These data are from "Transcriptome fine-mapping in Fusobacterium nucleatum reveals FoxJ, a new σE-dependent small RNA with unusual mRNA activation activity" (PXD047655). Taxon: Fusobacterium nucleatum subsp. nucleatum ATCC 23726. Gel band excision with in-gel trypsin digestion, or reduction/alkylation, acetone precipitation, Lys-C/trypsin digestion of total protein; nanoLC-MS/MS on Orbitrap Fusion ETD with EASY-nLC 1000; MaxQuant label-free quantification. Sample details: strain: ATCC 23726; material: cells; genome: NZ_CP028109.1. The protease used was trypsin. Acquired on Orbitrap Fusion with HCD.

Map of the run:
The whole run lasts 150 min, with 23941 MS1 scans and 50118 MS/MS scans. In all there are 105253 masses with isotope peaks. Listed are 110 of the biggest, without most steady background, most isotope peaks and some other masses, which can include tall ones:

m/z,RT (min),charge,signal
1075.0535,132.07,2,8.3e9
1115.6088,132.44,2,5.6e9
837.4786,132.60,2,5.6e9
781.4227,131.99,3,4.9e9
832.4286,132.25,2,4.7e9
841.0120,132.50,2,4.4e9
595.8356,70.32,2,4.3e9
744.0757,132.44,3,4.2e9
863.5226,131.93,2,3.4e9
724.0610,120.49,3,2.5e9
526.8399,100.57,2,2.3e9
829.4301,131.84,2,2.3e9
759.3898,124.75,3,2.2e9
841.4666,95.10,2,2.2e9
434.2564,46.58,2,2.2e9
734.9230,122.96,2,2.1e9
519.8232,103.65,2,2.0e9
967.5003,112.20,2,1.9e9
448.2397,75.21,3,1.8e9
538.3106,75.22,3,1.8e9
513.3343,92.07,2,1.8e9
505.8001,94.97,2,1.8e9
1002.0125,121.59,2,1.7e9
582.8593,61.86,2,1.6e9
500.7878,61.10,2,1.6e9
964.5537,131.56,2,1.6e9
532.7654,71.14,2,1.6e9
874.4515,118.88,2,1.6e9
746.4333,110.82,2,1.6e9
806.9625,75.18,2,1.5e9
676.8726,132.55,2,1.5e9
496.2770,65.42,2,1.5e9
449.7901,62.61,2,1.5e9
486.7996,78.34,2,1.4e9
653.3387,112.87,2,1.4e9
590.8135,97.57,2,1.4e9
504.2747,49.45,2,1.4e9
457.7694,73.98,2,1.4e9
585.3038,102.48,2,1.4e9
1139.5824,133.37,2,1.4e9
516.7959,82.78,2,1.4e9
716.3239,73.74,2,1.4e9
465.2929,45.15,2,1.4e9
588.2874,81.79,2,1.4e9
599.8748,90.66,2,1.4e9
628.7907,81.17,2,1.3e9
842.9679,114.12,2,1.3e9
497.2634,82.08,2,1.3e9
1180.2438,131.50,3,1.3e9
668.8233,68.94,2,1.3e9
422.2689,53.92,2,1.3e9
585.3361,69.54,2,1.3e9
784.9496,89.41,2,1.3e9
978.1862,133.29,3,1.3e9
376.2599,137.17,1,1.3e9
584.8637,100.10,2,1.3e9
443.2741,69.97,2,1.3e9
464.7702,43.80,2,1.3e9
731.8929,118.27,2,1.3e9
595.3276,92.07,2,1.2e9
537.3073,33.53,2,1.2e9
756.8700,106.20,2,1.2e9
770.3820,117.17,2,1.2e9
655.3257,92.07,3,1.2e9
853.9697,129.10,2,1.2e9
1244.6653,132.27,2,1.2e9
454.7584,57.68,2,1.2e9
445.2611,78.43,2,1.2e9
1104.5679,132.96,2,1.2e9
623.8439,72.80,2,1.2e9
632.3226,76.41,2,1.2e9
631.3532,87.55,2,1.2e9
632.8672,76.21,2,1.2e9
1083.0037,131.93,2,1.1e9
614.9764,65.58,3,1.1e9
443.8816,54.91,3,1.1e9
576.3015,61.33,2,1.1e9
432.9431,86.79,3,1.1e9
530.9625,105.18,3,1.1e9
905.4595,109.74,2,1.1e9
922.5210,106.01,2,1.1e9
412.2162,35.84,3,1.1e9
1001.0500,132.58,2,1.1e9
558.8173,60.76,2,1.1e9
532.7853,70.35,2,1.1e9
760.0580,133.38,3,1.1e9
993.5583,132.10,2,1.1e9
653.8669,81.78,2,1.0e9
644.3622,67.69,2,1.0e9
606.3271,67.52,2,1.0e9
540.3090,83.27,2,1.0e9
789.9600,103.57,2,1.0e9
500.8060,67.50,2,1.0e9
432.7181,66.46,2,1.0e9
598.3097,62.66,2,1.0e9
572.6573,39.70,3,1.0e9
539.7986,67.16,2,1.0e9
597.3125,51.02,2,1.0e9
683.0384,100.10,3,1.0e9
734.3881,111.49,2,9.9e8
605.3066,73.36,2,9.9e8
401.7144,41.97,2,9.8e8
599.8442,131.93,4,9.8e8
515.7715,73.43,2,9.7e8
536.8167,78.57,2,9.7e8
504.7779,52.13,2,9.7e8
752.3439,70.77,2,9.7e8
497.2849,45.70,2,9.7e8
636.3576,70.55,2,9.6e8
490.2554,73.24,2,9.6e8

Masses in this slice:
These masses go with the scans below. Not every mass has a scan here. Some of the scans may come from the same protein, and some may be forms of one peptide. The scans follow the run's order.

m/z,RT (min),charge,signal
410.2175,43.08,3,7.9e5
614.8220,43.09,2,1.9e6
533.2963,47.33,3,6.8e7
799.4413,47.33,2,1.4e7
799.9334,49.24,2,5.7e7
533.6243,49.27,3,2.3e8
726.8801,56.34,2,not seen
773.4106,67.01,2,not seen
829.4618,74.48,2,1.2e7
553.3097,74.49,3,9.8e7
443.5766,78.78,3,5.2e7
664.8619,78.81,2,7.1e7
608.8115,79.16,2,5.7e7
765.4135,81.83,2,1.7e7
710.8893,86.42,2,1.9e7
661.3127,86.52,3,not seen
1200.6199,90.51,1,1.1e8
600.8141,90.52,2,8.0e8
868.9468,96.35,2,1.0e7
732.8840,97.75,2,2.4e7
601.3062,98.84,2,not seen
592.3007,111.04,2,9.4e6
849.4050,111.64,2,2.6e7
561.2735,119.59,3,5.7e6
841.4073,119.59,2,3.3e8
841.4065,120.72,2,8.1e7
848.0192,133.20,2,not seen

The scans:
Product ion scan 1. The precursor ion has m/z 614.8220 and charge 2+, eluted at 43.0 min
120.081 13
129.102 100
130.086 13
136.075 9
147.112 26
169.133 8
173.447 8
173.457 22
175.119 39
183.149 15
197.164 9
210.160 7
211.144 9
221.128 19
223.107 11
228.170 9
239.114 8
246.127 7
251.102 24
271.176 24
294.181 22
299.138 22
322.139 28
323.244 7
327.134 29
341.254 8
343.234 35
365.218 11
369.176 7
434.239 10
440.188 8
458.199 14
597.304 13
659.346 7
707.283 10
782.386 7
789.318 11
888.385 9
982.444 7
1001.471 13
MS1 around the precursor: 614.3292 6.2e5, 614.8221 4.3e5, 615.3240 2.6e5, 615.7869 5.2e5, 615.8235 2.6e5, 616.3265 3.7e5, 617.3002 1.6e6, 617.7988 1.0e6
Proposed peptide: KVIVAMEHTSN (fairly confident, 90%)
Marked peaks:
y4 458.199
y9 1001.471
y7 789.318
y8 888.385
b2 228.170
b2-NH3 211.144
y4-H2O 440.188
b3 341.254
b3-H2O 323.244
b2-H2O 210.160

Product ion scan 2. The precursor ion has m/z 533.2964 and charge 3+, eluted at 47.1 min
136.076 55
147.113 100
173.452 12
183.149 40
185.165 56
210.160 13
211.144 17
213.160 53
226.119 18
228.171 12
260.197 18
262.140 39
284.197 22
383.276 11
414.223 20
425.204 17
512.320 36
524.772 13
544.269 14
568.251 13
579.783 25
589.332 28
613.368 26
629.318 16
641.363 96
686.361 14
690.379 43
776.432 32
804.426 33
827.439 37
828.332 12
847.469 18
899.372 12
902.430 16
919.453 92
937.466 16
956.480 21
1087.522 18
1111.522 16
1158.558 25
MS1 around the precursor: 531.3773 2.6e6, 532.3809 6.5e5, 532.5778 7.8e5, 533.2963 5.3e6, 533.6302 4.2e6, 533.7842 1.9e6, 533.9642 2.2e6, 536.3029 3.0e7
Relative to scan 1, this peptide measures about 369.24 Da heavier. Recurring here: scan 1's b2. Moved by the same mass: that scan's y4 to 827.439 (y8 here), y7 to 1158.558 (y11 here).
Proposed peptide: KVIVAMEHTSNGAIK (confident, 99%)
Marked peaks:
y1 147.113
y7 690.379
y8 827.439
y6 589.332
y11(2+) 579.783
y11 1158.558
int(IVA) 284.197
y9 956.480
y8(2+) 414.223
y10 1087.522
y2 260.197
b2-NH3 211.144
y12(2+) 629.318
y10(2+) 544.269
b2-H2O 210.160
b2 228.171
Apparently also in the isolation window: RLLEEYDK, 2+, precursor 533.28. Ions: y2 262.140, b3 383.276, y3 425.204, b4 512.320, b5 641.363, b6 804.426, b7 919.453

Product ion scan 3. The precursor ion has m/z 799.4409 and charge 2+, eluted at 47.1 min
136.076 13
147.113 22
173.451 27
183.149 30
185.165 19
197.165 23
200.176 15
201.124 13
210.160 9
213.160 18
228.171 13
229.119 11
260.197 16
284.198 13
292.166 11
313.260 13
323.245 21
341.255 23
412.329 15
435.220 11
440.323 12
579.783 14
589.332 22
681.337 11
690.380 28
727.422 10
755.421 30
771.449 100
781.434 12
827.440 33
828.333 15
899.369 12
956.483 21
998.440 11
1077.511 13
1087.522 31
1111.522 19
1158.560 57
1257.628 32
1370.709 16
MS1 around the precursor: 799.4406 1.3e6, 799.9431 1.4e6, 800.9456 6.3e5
The same neutral mass as scan 2, at another charge and at about the same time. Recurring here: that scan's y2, y6, y7, y8, y9, y10, y11 and y11(2+).
Proposed peptide: KVIVAMEHTSNGAIK (confident, 99%)
Marked peaks:
b7 771.449
y11 1158.560
y8 827.440
y12 1257.628
y10 1087.522
y7 690.380
b3 341.255
y1 147.113
y6 589.332
b3-H2O 323.245
y9 956.483
int(VI-CO) 185.165
int(VI) 213.160
y2 260.197
y13 1370.709
a2 200.176
a4 412.329
y11(2+) 579.783
a3 313.260
b2 228.171
int(IVA) 284.198
b4 440.323
b2-H2O 210.160

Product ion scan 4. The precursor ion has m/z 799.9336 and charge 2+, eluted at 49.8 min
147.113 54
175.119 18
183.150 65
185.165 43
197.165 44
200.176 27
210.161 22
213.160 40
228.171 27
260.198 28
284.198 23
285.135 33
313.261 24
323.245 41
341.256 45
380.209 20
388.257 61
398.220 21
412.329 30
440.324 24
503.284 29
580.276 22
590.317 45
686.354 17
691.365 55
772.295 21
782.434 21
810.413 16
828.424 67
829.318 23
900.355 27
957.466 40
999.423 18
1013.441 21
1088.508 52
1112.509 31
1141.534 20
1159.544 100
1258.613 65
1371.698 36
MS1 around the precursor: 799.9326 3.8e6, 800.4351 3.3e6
Compared with scan 2, this peptide measures about 0.99 Da heavier. Shared peaks include that scan's b2, y1 and y2. Shifted by that mass: that scan's y6 to 590.317, y7 to 691.365, y8 to 828.424, y9 to 957.466, y10 to 1088.508.
Proposed peptide: KVIVAMEHTSN(+0.98)GAIK (confident, 99%)
Marked peaks:
y11 1159.544
y8 828.424
y12 1258.613
y4 388.257
y7 691.365
y1 147.113
y10 1088.508
y6 590.317
b3 341.256
int(VI-CO) 185.165
b3-H2O 323.245
int(VI) 213.160
y9 957.466
y13 1371.698
a4 412.329
y5 503.284
y2 260.198
a2 200.176
b2 228.171
b4 440.324
a3 313.261
int(IVA) 284.198
b2-H2O 210.161
y11(2+) 580.276
y11-H2O 1141.534
y13(2+) 686.354
y8-H2O 810.413

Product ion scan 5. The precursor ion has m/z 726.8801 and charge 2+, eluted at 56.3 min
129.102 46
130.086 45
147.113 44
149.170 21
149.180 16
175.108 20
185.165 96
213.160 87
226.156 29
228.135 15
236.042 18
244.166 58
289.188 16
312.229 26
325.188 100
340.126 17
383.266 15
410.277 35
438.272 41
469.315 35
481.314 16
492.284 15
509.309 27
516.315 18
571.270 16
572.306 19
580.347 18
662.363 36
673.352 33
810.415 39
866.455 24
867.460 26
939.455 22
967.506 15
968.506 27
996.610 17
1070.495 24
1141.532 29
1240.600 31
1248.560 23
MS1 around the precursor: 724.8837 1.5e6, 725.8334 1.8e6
Proposed peptide: VIVAMEHTSN(-17.03)GAIK (leaning, 70%)
Marked peaks:
a2 185.165
b2 213.160
y1-H2O 129.102
y1-NH3 130.086
y1 147.113
y8 810.415
y7 673.352
y12 1240.600
y11 1141.532
b3 312.229
y10 1070.495
y9 939.455
y6 572.306
y11(2+) 571.270
b4 383.266

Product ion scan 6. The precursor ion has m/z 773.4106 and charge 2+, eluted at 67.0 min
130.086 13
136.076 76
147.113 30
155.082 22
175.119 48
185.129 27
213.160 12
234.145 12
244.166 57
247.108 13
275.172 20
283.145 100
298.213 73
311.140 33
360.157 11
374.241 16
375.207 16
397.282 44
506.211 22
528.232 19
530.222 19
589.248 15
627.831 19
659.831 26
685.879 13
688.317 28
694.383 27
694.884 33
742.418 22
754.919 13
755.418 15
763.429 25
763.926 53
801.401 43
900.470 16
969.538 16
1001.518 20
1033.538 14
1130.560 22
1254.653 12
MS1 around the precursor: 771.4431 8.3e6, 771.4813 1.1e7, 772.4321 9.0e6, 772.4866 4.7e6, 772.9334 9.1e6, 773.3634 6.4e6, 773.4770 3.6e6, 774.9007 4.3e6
Proposed peptide: KVPGMGGAM(+15.99)DLVVGAK (fairly confident, 90%)
Marked peaks:
y1 147.113
y14(2+) 659.831
y3 275.172
y14-CH4SO(2+) 627.831
y4 374.241
y11-CH4SO 969.538
y11 1033.538
y1-NH3 130.086
y14-CH4SO 1254.653

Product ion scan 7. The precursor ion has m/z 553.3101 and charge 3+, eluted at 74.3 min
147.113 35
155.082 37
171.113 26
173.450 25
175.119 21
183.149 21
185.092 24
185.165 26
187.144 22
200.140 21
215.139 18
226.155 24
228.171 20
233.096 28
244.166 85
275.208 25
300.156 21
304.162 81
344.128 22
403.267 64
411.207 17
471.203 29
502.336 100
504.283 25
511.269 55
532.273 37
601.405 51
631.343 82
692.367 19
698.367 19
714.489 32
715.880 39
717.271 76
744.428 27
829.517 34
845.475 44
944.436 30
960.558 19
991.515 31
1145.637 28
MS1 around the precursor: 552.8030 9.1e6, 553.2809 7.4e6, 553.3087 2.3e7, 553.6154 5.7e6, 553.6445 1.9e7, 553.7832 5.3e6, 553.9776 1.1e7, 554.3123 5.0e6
Compared with scan 6, the neutral mass is about 112.10 Da heavier. Recurring here: that scan's y1. Shifted by that mass, divided by the ion's charge: that scan's y11 to 1145.637 (y12 here), y14(2+) to 715.880 (y15(2+) here).
Proposed peptide: KVPGMGGAMDLVVGAKK (confident, 99%)
Marked peaks:
y5 502.336
y4 403.267
y6 601.405
y15(2+) 715.880
y1 147.113
y8 829.517
y7 714.489
b10 944.436
int(PGMGGA) 471.203
y12 1145.637
y2 275.208
b2 228.171
b15(2+) 692.367
y9 960.558
b8 698.367

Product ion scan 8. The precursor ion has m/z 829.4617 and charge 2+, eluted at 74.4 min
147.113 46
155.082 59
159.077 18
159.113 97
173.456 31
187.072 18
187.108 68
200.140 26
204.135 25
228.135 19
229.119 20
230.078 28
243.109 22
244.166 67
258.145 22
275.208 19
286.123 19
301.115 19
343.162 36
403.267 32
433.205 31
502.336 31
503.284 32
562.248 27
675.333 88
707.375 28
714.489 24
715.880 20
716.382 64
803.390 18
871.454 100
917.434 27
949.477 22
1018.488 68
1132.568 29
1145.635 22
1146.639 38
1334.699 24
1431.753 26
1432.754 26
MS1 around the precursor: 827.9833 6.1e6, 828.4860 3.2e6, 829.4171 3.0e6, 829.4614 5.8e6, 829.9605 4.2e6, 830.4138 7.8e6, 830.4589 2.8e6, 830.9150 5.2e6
Same neutral mass as scan 7, at another charge and at about the same time. Recurring here: scan 7's y1, y2, y4, y5, y7, y12 and y15(2+).
Proposed peptide: KVPGMGGAMDLVVGAKK (fairly confident, 90%)
Marked peaks:
y1 147.113
y4 403.267
y5 502.336
y7 714.489
y12 1145.635
y15(2+) 715.880
y2 275.208
Apparently also in the isolation window: SVIDNLTNQGDNLEK, 2+, precursor 830.42. Ions: b2 187.108, y4 503.284, y6 675.333, y7 803.390, y8 917.434, y9 1018.488

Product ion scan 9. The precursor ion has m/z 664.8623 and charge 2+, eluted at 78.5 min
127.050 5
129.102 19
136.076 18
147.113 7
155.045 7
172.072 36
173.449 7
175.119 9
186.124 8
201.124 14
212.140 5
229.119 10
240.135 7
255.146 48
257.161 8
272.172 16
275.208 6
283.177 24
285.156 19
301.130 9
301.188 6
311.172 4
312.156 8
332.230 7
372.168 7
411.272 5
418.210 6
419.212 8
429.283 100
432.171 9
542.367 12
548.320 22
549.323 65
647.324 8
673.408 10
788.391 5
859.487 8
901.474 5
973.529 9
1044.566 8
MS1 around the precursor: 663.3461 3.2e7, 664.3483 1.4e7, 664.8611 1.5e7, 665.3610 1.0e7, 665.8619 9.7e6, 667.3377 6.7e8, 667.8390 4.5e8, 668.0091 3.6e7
Proposed peptide: GNLANWMIPGKK (confident, 99%)
Marked peaks:
y4 429.283
b2 172.072
int(PGK) 283.177
y1-H2O 129.102
b3 285.156
y5 542.367
y6 673.408
y8 973.529
int(NWM) 432.171
y9 1044.566
y7 859.487
a3 257.161
int(ANW) 372.168
b2-NH3 155.045
y3 332.230
y1 147.113
y2 275.208
y4-H2O 411.272

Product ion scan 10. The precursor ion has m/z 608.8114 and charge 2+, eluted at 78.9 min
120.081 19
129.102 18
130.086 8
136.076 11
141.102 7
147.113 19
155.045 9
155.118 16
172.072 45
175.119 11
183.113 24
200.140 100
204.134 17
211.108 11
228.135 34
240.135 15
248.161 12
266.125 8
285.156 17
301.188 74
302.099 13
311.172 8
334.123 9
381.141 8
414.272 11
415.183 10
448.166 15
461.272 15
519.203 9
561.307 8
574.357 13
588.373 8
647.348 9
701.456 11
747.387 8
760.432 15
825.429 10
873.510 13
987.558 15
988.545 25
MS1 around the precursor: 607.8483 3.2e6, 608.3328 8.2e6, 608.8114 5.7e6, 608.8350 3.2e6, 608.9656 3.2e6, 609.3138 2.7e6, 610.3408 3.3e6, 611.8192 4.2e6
Relative to scan 9, the neutral mass is about 112.10 Da lighter. The peaks in common include that scan's b2, b3 and y1. Moved by the same mass: scan 9's y6 to 561.307 (y5 here), y7 to 747.387 (y6 here).
Proposed peptide: GNLANWM(+15.99)IPGK (confident, 99%)
Marked peaks:
y3 301.188
b2 172.072
y1 147.113
y1-H2O 129.102
b3 285.156
y2 204.134
int(NWM(+15.99)) 448.166
y4 414.272
b2-NH3 155.045
int(ANWM(+15.99)) 519.203
y6 747.387
y1-NH3 130.086
y5 561.307

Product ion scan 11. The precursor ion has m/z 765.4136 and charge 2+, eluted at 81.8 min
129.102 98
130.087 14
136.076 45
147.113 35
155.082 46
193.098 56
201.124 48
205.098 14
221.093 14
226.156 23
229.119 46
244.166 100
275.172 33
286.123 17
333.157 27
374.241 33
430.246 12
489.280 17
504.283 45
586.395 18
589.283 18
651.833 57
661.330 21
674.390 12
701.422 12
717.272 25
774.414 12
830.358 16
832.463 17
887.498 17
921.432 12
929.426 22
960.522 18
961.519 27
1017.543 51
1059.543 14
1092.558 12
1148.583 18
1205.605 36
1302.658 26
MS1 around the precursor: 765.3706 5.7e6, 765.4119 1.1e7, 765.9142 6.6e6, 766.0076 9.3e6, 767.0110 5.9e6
Compared with scan 6, this peptide measures about 15.99 Da lighter. The peaks in common include that scan's y1, y3 and y4. Moved by the same mass, divided by the ion's charge: that scan's y11 to 1017.543, y14(2+) to 651.833.
Proposed peptide: KVPGMGGAMDLVVGAK (confident, 99%)
Marked peaks:
y1-H2O 129.102
y14(2+) 651.833
y11 1017.543
y2-NH3 201.124
y13 1205.605
y1 147.113
y4 374.241
y3 275.172
y14 1302.658
y6 586.395
y12 1148.583
y10 960.522
int(PGM) 286.123
y8 832.463
y1-NH3 130.087
y7 701.422

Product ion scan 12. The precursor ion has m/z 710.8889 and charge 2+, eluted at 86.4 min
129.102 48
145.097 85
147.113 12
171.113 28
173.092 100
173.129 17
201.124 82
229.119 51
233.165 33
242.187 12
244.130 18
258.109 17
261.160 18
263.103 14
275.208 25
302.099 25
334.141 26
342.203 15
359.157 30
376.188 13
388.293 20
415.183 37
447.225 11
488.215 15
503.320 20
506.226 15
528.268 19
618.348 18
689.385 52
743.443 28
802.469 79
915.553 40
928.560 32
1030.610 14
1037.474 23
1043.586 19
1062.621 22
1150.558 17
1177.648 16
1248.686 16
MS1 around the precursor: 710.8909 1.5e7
Proposed peptide: TAADFIIADDLKK (confident, 99%)
Marked peaks:
b2 173.092
a2 145.097
int(DL-CO) 201.124
y7 802.469
y6 689.385
int(DL) 229.119
y1-H2O 129.102
y8 915.553
int(IADD) 415.183
int(FI-CO) 233.165
b4 359.157
int(ADF) 334.141
y2 275.208
int(ADD) 302.099
y9 1062.621
y3 388.293
y4 503.320
b3 244.130
int(FI) 261.160
y5 618.348
int(AAD) 258.109
y10 1177.648
y11 1248.686
b5 506.226
b5-H2O 488.215
int(DF) 263.103
int(DFI) 376.188
y1 147.113
int(LK) 242.187
int(ADFI) 447.225

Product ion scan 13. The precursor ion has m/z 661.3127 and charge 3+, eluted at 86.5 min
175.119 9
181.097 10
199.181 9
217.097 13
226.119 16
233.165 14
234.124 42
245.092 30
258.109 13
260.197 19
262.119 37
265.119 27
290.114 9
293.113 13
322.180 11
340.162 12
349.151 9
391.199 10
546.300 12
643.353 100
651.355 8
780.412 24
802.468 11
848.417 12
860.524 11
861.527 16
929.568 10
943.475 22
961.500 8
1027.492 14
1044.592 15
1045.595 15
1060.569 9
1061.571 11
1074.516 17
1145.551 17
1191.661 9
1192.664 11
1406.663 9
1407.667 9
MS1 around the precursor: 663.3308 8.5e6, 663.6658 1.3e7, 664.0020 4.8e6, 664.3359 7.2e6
Proposed peptide: unassigned
Some peaks fit a peptide that may have been co-isolated: NFSPQNFAMYHPGGSLGR, 3+, precursor 660.64. Ions: y1 175.119, b2 262.119, b3 349.151, y6 546.300, y7 643.353, y8 780.412, y9 943.475, y10 1074.516, y11 1145.551, y13 1406.663

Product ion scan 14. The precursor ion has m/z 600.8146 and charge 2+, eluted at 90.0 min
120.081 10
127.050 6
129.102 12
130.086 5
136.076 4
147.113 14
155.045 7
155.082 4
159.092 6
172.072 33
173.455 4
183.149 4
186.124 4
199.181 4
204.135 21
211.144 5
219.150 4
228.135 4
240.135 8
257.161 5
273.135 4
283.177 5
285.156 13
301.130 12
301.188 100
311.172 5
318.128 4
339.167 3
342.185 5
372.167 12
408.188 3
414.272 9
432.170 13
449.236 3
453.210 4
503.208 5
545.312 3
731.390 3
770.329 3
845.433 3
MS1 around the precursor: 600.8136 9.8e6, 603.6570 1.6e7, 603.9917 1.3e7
Against scan 10, this peptide measures about 15.99 Da lighter. Recurring here: that scan's b2, b3, y1, y2, y3 and y4. Moved by the same mass: that scan's y5 to 545.312, y6 to 731.390.
Proposed peptide: GNLANWMIPGK (confident, 99%)
Marked peaks:
y3 301.188
b2 172.072
y2 204.135
y1 147.113
b3 285.156
int(NWM) 432.170
int(ANW) 372.167
int(NW) 301.130
y1-H2O 129.102
y4 414.272
b2-NH3 155.045
imm. W 159.092
int(IP) 211.144
y1-NH3 130.086
y3-H2O 283.177
int(MIP) 342.185
int(ANWM) 503.208
a3 257.161
y2-H2O 186.124
b5-NH3 453.210
int(WM) 318.128
int(PG) 155.082
int(IP-CO) 183.149
int(NL) 228.135
int(NW-CO) 273.135
y5 545.312
y7 845.433
b7-NH3 770.329
y6 731.390
b4-NH3 339.167

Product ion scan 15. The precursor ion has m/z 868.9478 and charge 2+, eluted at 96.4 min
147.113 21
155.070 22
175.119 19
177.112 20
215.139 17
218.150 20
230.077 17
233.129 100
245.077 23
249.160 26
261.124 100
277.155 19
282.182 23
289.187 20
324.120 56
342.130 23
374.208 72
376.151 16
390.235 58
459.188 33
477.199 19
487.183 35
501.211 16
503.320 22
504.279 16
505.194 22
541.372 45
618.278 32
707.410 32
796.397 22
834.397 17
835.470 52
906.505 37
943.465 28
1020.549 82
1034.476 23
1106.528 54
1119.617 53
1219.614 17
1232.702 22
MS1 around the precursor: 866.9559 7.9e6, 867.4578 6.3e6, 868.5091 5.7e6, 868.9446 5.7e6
Proposed peptide: EDPYLVNAGAGFITAAK (confident, 99%)
Marked peaks:
int(PY-CO) 233.129
int(PY) 261.124
y11 1020.549
int(PYL) 374.208
y4 390.235
b3-H2O 324.120
y12 1119.617
y9 835.470
y10 906.505
b4-H2O 487.183
b5 618.278
y7 707.410
b2 245.077
b3 342.130
b4 505.194
y5 503.320
y13 1232.702
y1 147.113
y3 289.187
y2 218.150
a4 477.199
int(IT) 215.139
int(DPY) 376.151
Apparently also in the isolation window: YLNEIYFGSGSYGIR, 2+, precursor 869.93. Ions: y1 175.119, b2 277.155, y8 796.397, y9 943.465, y10 1106.528, y11 1219.614

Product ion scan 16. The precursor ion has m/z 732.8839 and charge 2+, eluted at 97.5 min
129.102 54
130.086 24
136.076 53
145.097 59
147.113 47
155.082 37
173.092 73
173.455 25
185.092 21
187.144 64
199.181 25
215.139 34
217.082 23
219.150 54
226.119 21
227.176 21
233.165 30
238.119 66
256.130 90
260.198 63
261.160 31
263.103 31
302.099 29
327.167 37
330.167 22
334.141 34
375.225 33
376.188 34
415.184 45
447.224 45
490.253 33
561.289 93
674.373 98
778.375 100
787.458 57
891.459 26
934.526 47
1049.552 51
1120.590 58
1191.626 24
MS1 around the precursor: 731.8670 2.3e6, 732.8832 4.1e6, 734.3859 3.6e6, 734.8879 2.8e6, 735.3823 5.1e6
Proposed peptide: ATTAADFIIADDLK (confident, 99%)
Marked peaks:
y6 674.373
y5 561.289
b3-H2O 256.130
b2 173.092
y2 260.198
a2 145.097
y10 1120.590
y7 787.458
y1-H2O 129.102
y9 1049.552
y8 934.526
y1 147.113
int(ADFI) 447.224
int(IADD) 415.184
b2-H2O 155.082
b4-H2O 327.167
int(DFI) 376.188
int(ADF) 334.141
y3 375.225
y4 490.253
int(DF) 263.103
int(FI) 261.160
int(FI-CO) 233.165
int(ADD) 302.099
int(II-CO) 199.181
y1-NH3 130.086
y11 1191.626
int(II) 227.176

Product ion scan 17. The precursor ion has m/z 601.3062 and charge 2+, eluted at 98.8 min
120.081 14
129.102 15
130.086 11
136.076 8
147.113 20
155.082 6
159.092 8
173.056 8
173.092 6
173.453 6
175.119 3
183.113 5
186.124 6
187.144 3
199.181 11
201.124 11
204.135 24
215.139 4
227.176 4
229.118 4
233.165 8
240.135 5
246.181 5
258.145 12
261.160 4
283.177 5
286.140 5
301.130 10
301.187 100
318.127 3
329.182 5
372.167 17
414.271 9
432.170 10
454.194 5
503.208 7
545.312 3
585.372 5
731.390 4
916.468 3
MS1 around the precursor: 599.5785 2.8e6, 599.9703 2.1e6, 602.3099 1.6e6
Relative to scan 14, the neutral mass is about 0.98 Da heavier. The peaks in common include that scan's y1, y2, y3, y4, y5 and y6. Moved by the same mass: that scan's b2 to 173.056, b3 to 286.140.
Proposed peptide: GN(+0.98)LANWMIPGK (confident, 98%)
Marked peaks:
y3 301.187
y2 204.135
y1 147.113
int(ANW) 372.167
y1-H2O 129.102
a3 258.145
int(N(+0.98)L-CO) 201.124
y1-NH3 130.086
int(NWM) 432.170
int(NW) 301.130
y4 414.271
imm. W 159.092
b2 173.056
int(ANWM) 503.208
int(PG) 155.082
y2-H2O 186.124
b5-NH3 454.194
y3-H2O 283.177
b3 286.140
int(N(+0.98)L) 229.118
y6 731.390
int(WM) 318.127
y8 916.468
y5 545.312

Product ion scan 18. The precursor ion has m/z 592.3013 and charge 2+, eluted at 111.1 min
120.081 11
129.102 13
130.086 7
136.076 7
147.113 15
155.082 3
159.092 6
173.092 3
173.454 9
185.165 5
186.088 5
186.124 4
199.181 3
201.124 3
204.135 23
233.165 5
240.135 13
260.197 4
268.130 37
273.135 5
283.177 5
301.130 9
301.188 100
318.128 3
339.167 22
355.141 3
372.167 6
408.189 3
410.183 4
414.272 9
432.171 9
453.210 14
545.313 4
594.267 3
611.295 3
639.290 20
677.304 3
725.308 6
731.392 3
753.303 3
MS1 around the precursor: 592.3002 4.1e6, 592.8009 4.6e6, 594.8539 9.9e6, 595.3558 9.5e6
Relative to scan 14, this peptide measures about 17.03 Da lighter. Recurring here: scan 14's y1, y2, y3, y4, y5 and y6. Shifted by that mass: that scan's b3 to 268.130.
Proposed peptide: GN(-17.03)LANWMIPGK (leaning, 70%)
Marked peaks:
y3 301.188
b3 268.130
y2 204.135
b4 339.167
b6 639.290
y1 147.113
b5 453.210
y1-H2O 129.102
a3 240.135
int(NWM) 432.171
int(NW) 301.130
y4 414.272
y1-NH3 130.086
imm. W 159.092
int(ANW) 372.167
y3-H2O 283.177
int(AN) 186.088
int(NW-CO) 273.135
y2-H2O 186.124
y5 545.313
int(PG) 155.082
int(WM) 318.128
b7-NH3 753.303
a6 611.295
y6 731.392

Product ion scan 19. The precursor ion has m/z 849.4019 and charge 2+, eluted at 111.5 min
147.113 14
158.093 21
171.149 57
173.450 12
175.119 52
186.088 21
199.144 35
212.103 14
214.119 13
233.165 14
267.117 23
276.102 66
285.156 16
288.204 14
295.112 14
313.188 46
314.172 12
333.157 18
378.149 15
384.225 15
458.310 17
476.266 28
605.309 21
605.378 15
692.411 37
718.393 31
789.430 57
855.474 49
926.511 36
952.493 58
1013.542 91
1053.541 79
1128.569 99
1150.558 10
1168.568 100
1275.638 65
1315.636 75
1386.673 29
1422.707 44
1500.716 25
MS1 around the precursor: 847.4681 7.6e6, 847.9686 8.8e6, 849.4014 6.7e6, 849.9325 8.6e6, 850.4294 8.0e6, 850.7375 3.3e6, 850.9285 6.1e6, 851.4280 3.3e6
Proposed peptide: GAM(+15.99)FFDSAYSFGIIR (confident, 99%)
Marked peaks:
y10 1128.569
y9 1013.542
b3 276.102
y11 1275.638
y1 175.119
y7 855.474
y12 1422.707
y6 692.411
y8 926.511
int(M(+15.99)F-CO) 267.117
y1-NH3 158.093
y4 458.310
y5 605.378
b3-CH4SO 212.103
int(M(+15.99)F) 295.112
y2 288.204
Apparently also in the isolation window: VVNAFDTYALEMAVR, 2+, precursor 849.93. Ions: b2 199.144, b3 313.188, b4 384.225, y4 476.266, y5 605.309, y6 718.393, y7 789.430, y8 952.493, y9 1053.541, y10 1168.568, y11 1315.636, y12 1386.673, y13 1500.716

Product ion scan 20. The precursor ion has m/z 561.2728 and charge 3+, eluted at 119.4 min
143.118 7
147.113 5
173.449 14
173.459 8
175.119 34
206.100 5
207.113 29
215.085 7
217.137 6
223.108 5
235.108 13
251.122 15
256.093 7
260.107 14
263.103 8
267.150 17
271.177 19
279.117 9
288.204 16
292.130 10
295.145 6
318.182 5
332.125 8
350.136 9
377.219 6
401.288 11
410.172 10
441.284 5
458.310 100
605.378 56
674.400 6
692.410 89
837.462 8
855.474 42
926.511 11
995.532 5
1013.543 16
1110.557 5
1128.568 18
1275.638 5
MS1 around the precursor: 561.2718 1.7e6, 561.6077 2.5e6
Against scan 19, this peptide measures about 15.99 Da lighter. Recurring here: scan 19's y4, y5, y6, y7, y8, y9, y10 and y11. Moved by the same mass: that scan's b3 to 260.107.
Proposed peptide: GAMFFDSAYSFGIIR (confident, 99%)
Marked peaks:
y4 458.310
y6 692.410
y5 605.378
y7 855.474
y1 175.119
int(AY-CO) 207.113
y2-NH3 271.177
y10 1128.568
int(FF-CO) 267.150
y2 288.204
y9 1013.543
int(MF-CO) 251.122
b3 260.107
int(AY) 235.108
y8 926.511
y3 401.288
int(SFG) 292.130
int(FFD) 410.172
int(FDS) 350.136
int(MF) 279.117
int(FDS-H2O) 332.125
int(FD) 263.103
y7-H2O 837.462
int(FF) 295.145
y6-H2O 674.400
y4-NH3 441.284
y11 1275.638
y9-H2O 995.532
y10-H2O 1110.557
int(FGI) 318.182

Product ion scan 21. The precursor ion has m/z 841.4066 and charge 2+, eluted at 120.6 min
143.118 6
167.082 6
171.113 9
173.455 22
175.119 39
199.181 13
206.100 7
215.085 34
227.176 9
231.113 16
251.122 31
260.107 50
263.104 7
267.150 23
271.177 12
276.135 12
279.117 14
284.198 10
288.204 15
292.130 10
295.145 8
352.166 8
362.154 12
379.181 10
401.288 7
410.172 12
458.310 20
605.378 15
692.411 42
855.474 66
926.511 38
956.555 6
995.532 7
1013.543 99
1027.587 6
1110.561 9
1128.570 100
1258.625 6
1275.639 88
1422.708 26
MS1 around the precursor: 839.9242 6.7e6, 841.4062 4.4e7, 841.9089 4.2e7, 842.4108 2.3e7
The same neutral mass as scan 20, in a different charge state. Recurring here: scan 20's y4, y5, y6, y7, y8, y9, y10 and y11.
Proposed peptide: GAMFFDSAYSFGIIR (confident, 99%)
Marked peaks:
y10 1128.570
y9 1013.543
y11 1275.639
y7 855.474
b3 260.107
y6 692.411
y1 175.119
y8 926.511
int(MF-CO) 251.122
y12 1422.708
int(FF-CO) 267.150
y4 458.310
y5 605.378
y2 288.204
int(MF) 279.117
int(II-CO) 199.181
y2-NH3 271.177
int(FFD) 410.172
int(GII) 284.198
int(SFG) 292.130
int(II) 227.176
y10-H2O 1110.561
int(GI) 171.113
int(FF) 295.145
y3 401.288
y9-H2O 995.532
int(FD) 263.104
int(GI-CO) 143.118

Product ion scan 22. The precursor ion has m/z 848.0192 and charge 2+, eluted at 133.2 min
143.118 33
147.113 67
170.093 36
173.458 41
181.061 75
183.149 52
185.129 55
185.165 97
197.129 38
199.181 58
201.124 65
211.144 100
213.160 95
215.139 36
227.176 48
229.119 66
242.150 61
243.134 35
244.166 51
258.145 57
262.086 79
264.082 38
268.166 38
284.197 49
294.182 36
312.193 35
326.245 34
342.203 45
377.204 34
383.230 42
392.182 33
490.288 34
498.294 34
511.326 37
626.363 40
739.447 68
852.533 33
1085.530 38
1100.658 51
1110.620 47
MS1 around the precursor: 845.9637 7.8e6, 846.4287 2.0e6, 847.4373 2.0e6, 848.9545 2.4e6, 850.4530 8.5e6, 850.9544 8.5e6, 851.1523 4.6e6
Proposed peptide: not identified

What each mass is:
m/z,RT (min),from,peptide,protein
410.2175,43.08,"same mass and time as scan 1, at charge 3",KVIVAMEHTSN,dxnH2
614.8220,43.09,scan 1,KVIVAMEHTSN,dxnH2
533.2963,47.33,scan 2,KVIVAMEHTSNGAIK,dxnH2
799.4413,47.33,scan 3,KVIVAMEHTSNGAIK,dxnH2
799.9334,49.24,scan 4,KVIVAMEHTSN(+0.98)GAIK,dxnH2
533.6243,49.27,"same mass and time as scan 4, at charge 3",KVIVAMEHTSN(+0.98)GAIK,dxnH2
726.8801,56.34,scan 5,VIVAMEHTSN(-17.03)GAIK (uncertain),"dxnH2, if the peptide is right"
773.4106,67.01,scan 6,KVPGMGGAM(+15.99)DLVVGAK,dxnH2
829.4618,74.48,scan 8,KVPGMGGAMDLVVGAKK,dxnH2
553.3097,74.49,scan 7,KVPGMGGAMDLVVGAKK,dxnH2
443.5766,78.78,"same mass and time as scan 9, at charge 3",GNLANWMIPGKK,dxnH2
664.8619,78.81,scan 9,GNLANWMIPGKK,dxnH2
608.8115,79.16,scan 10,GNLANWM(+15.99)IPGK,dxnH2
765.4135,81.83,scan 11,KVPGMGGAMDLVVGAK,dxnH2
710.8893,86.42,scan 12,TAADFIIADDLKK,dxnH2
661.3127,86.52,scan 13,unknown,-
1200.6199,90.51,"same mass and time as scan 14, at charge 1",GNLANWMIPGK,dxnH2
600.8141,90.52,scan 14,GNLANWMIPGK,dxnH2
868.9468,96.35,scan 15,EDPYLVNAGAGFITAAK,dxnH2
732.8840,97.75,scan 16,ATTAADFIIADDLK,dxnH2
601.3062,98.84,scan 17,GN(+0.98)LANWMIPGK,dxnH2
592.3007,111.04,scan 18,GN(-17.03)LANWMIPGK (uncertain),"dxnH2, if the peptide is right"
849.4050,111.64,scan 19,GAM(+15.99)FFDSAYSFGIIR,dxnH2
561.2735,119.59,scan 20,GAMFFDSAYSFGIIR,dxnH2
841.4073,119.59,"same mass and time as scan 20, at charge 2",GAMFFDSAYSFGIIR,dxnH2
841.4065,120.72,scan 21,GAMFFDSAYSFGIIR,dxnH2
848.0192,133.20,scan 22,unknown,-

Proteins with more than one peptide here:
- Scans 1, 2, 3, 4, 6, 7, 8, 9, 10, 11, 12, 14, 15, 16, 17, 19, 20 and 21: 10 peptides of 3-oxoacid CoA-transferase, B subunit (dxnH2, D5RCS1). These scans cover residues 65-96, 114-155 and 203-217 of its 217 residues. Scans 5 and 18 may belong here too.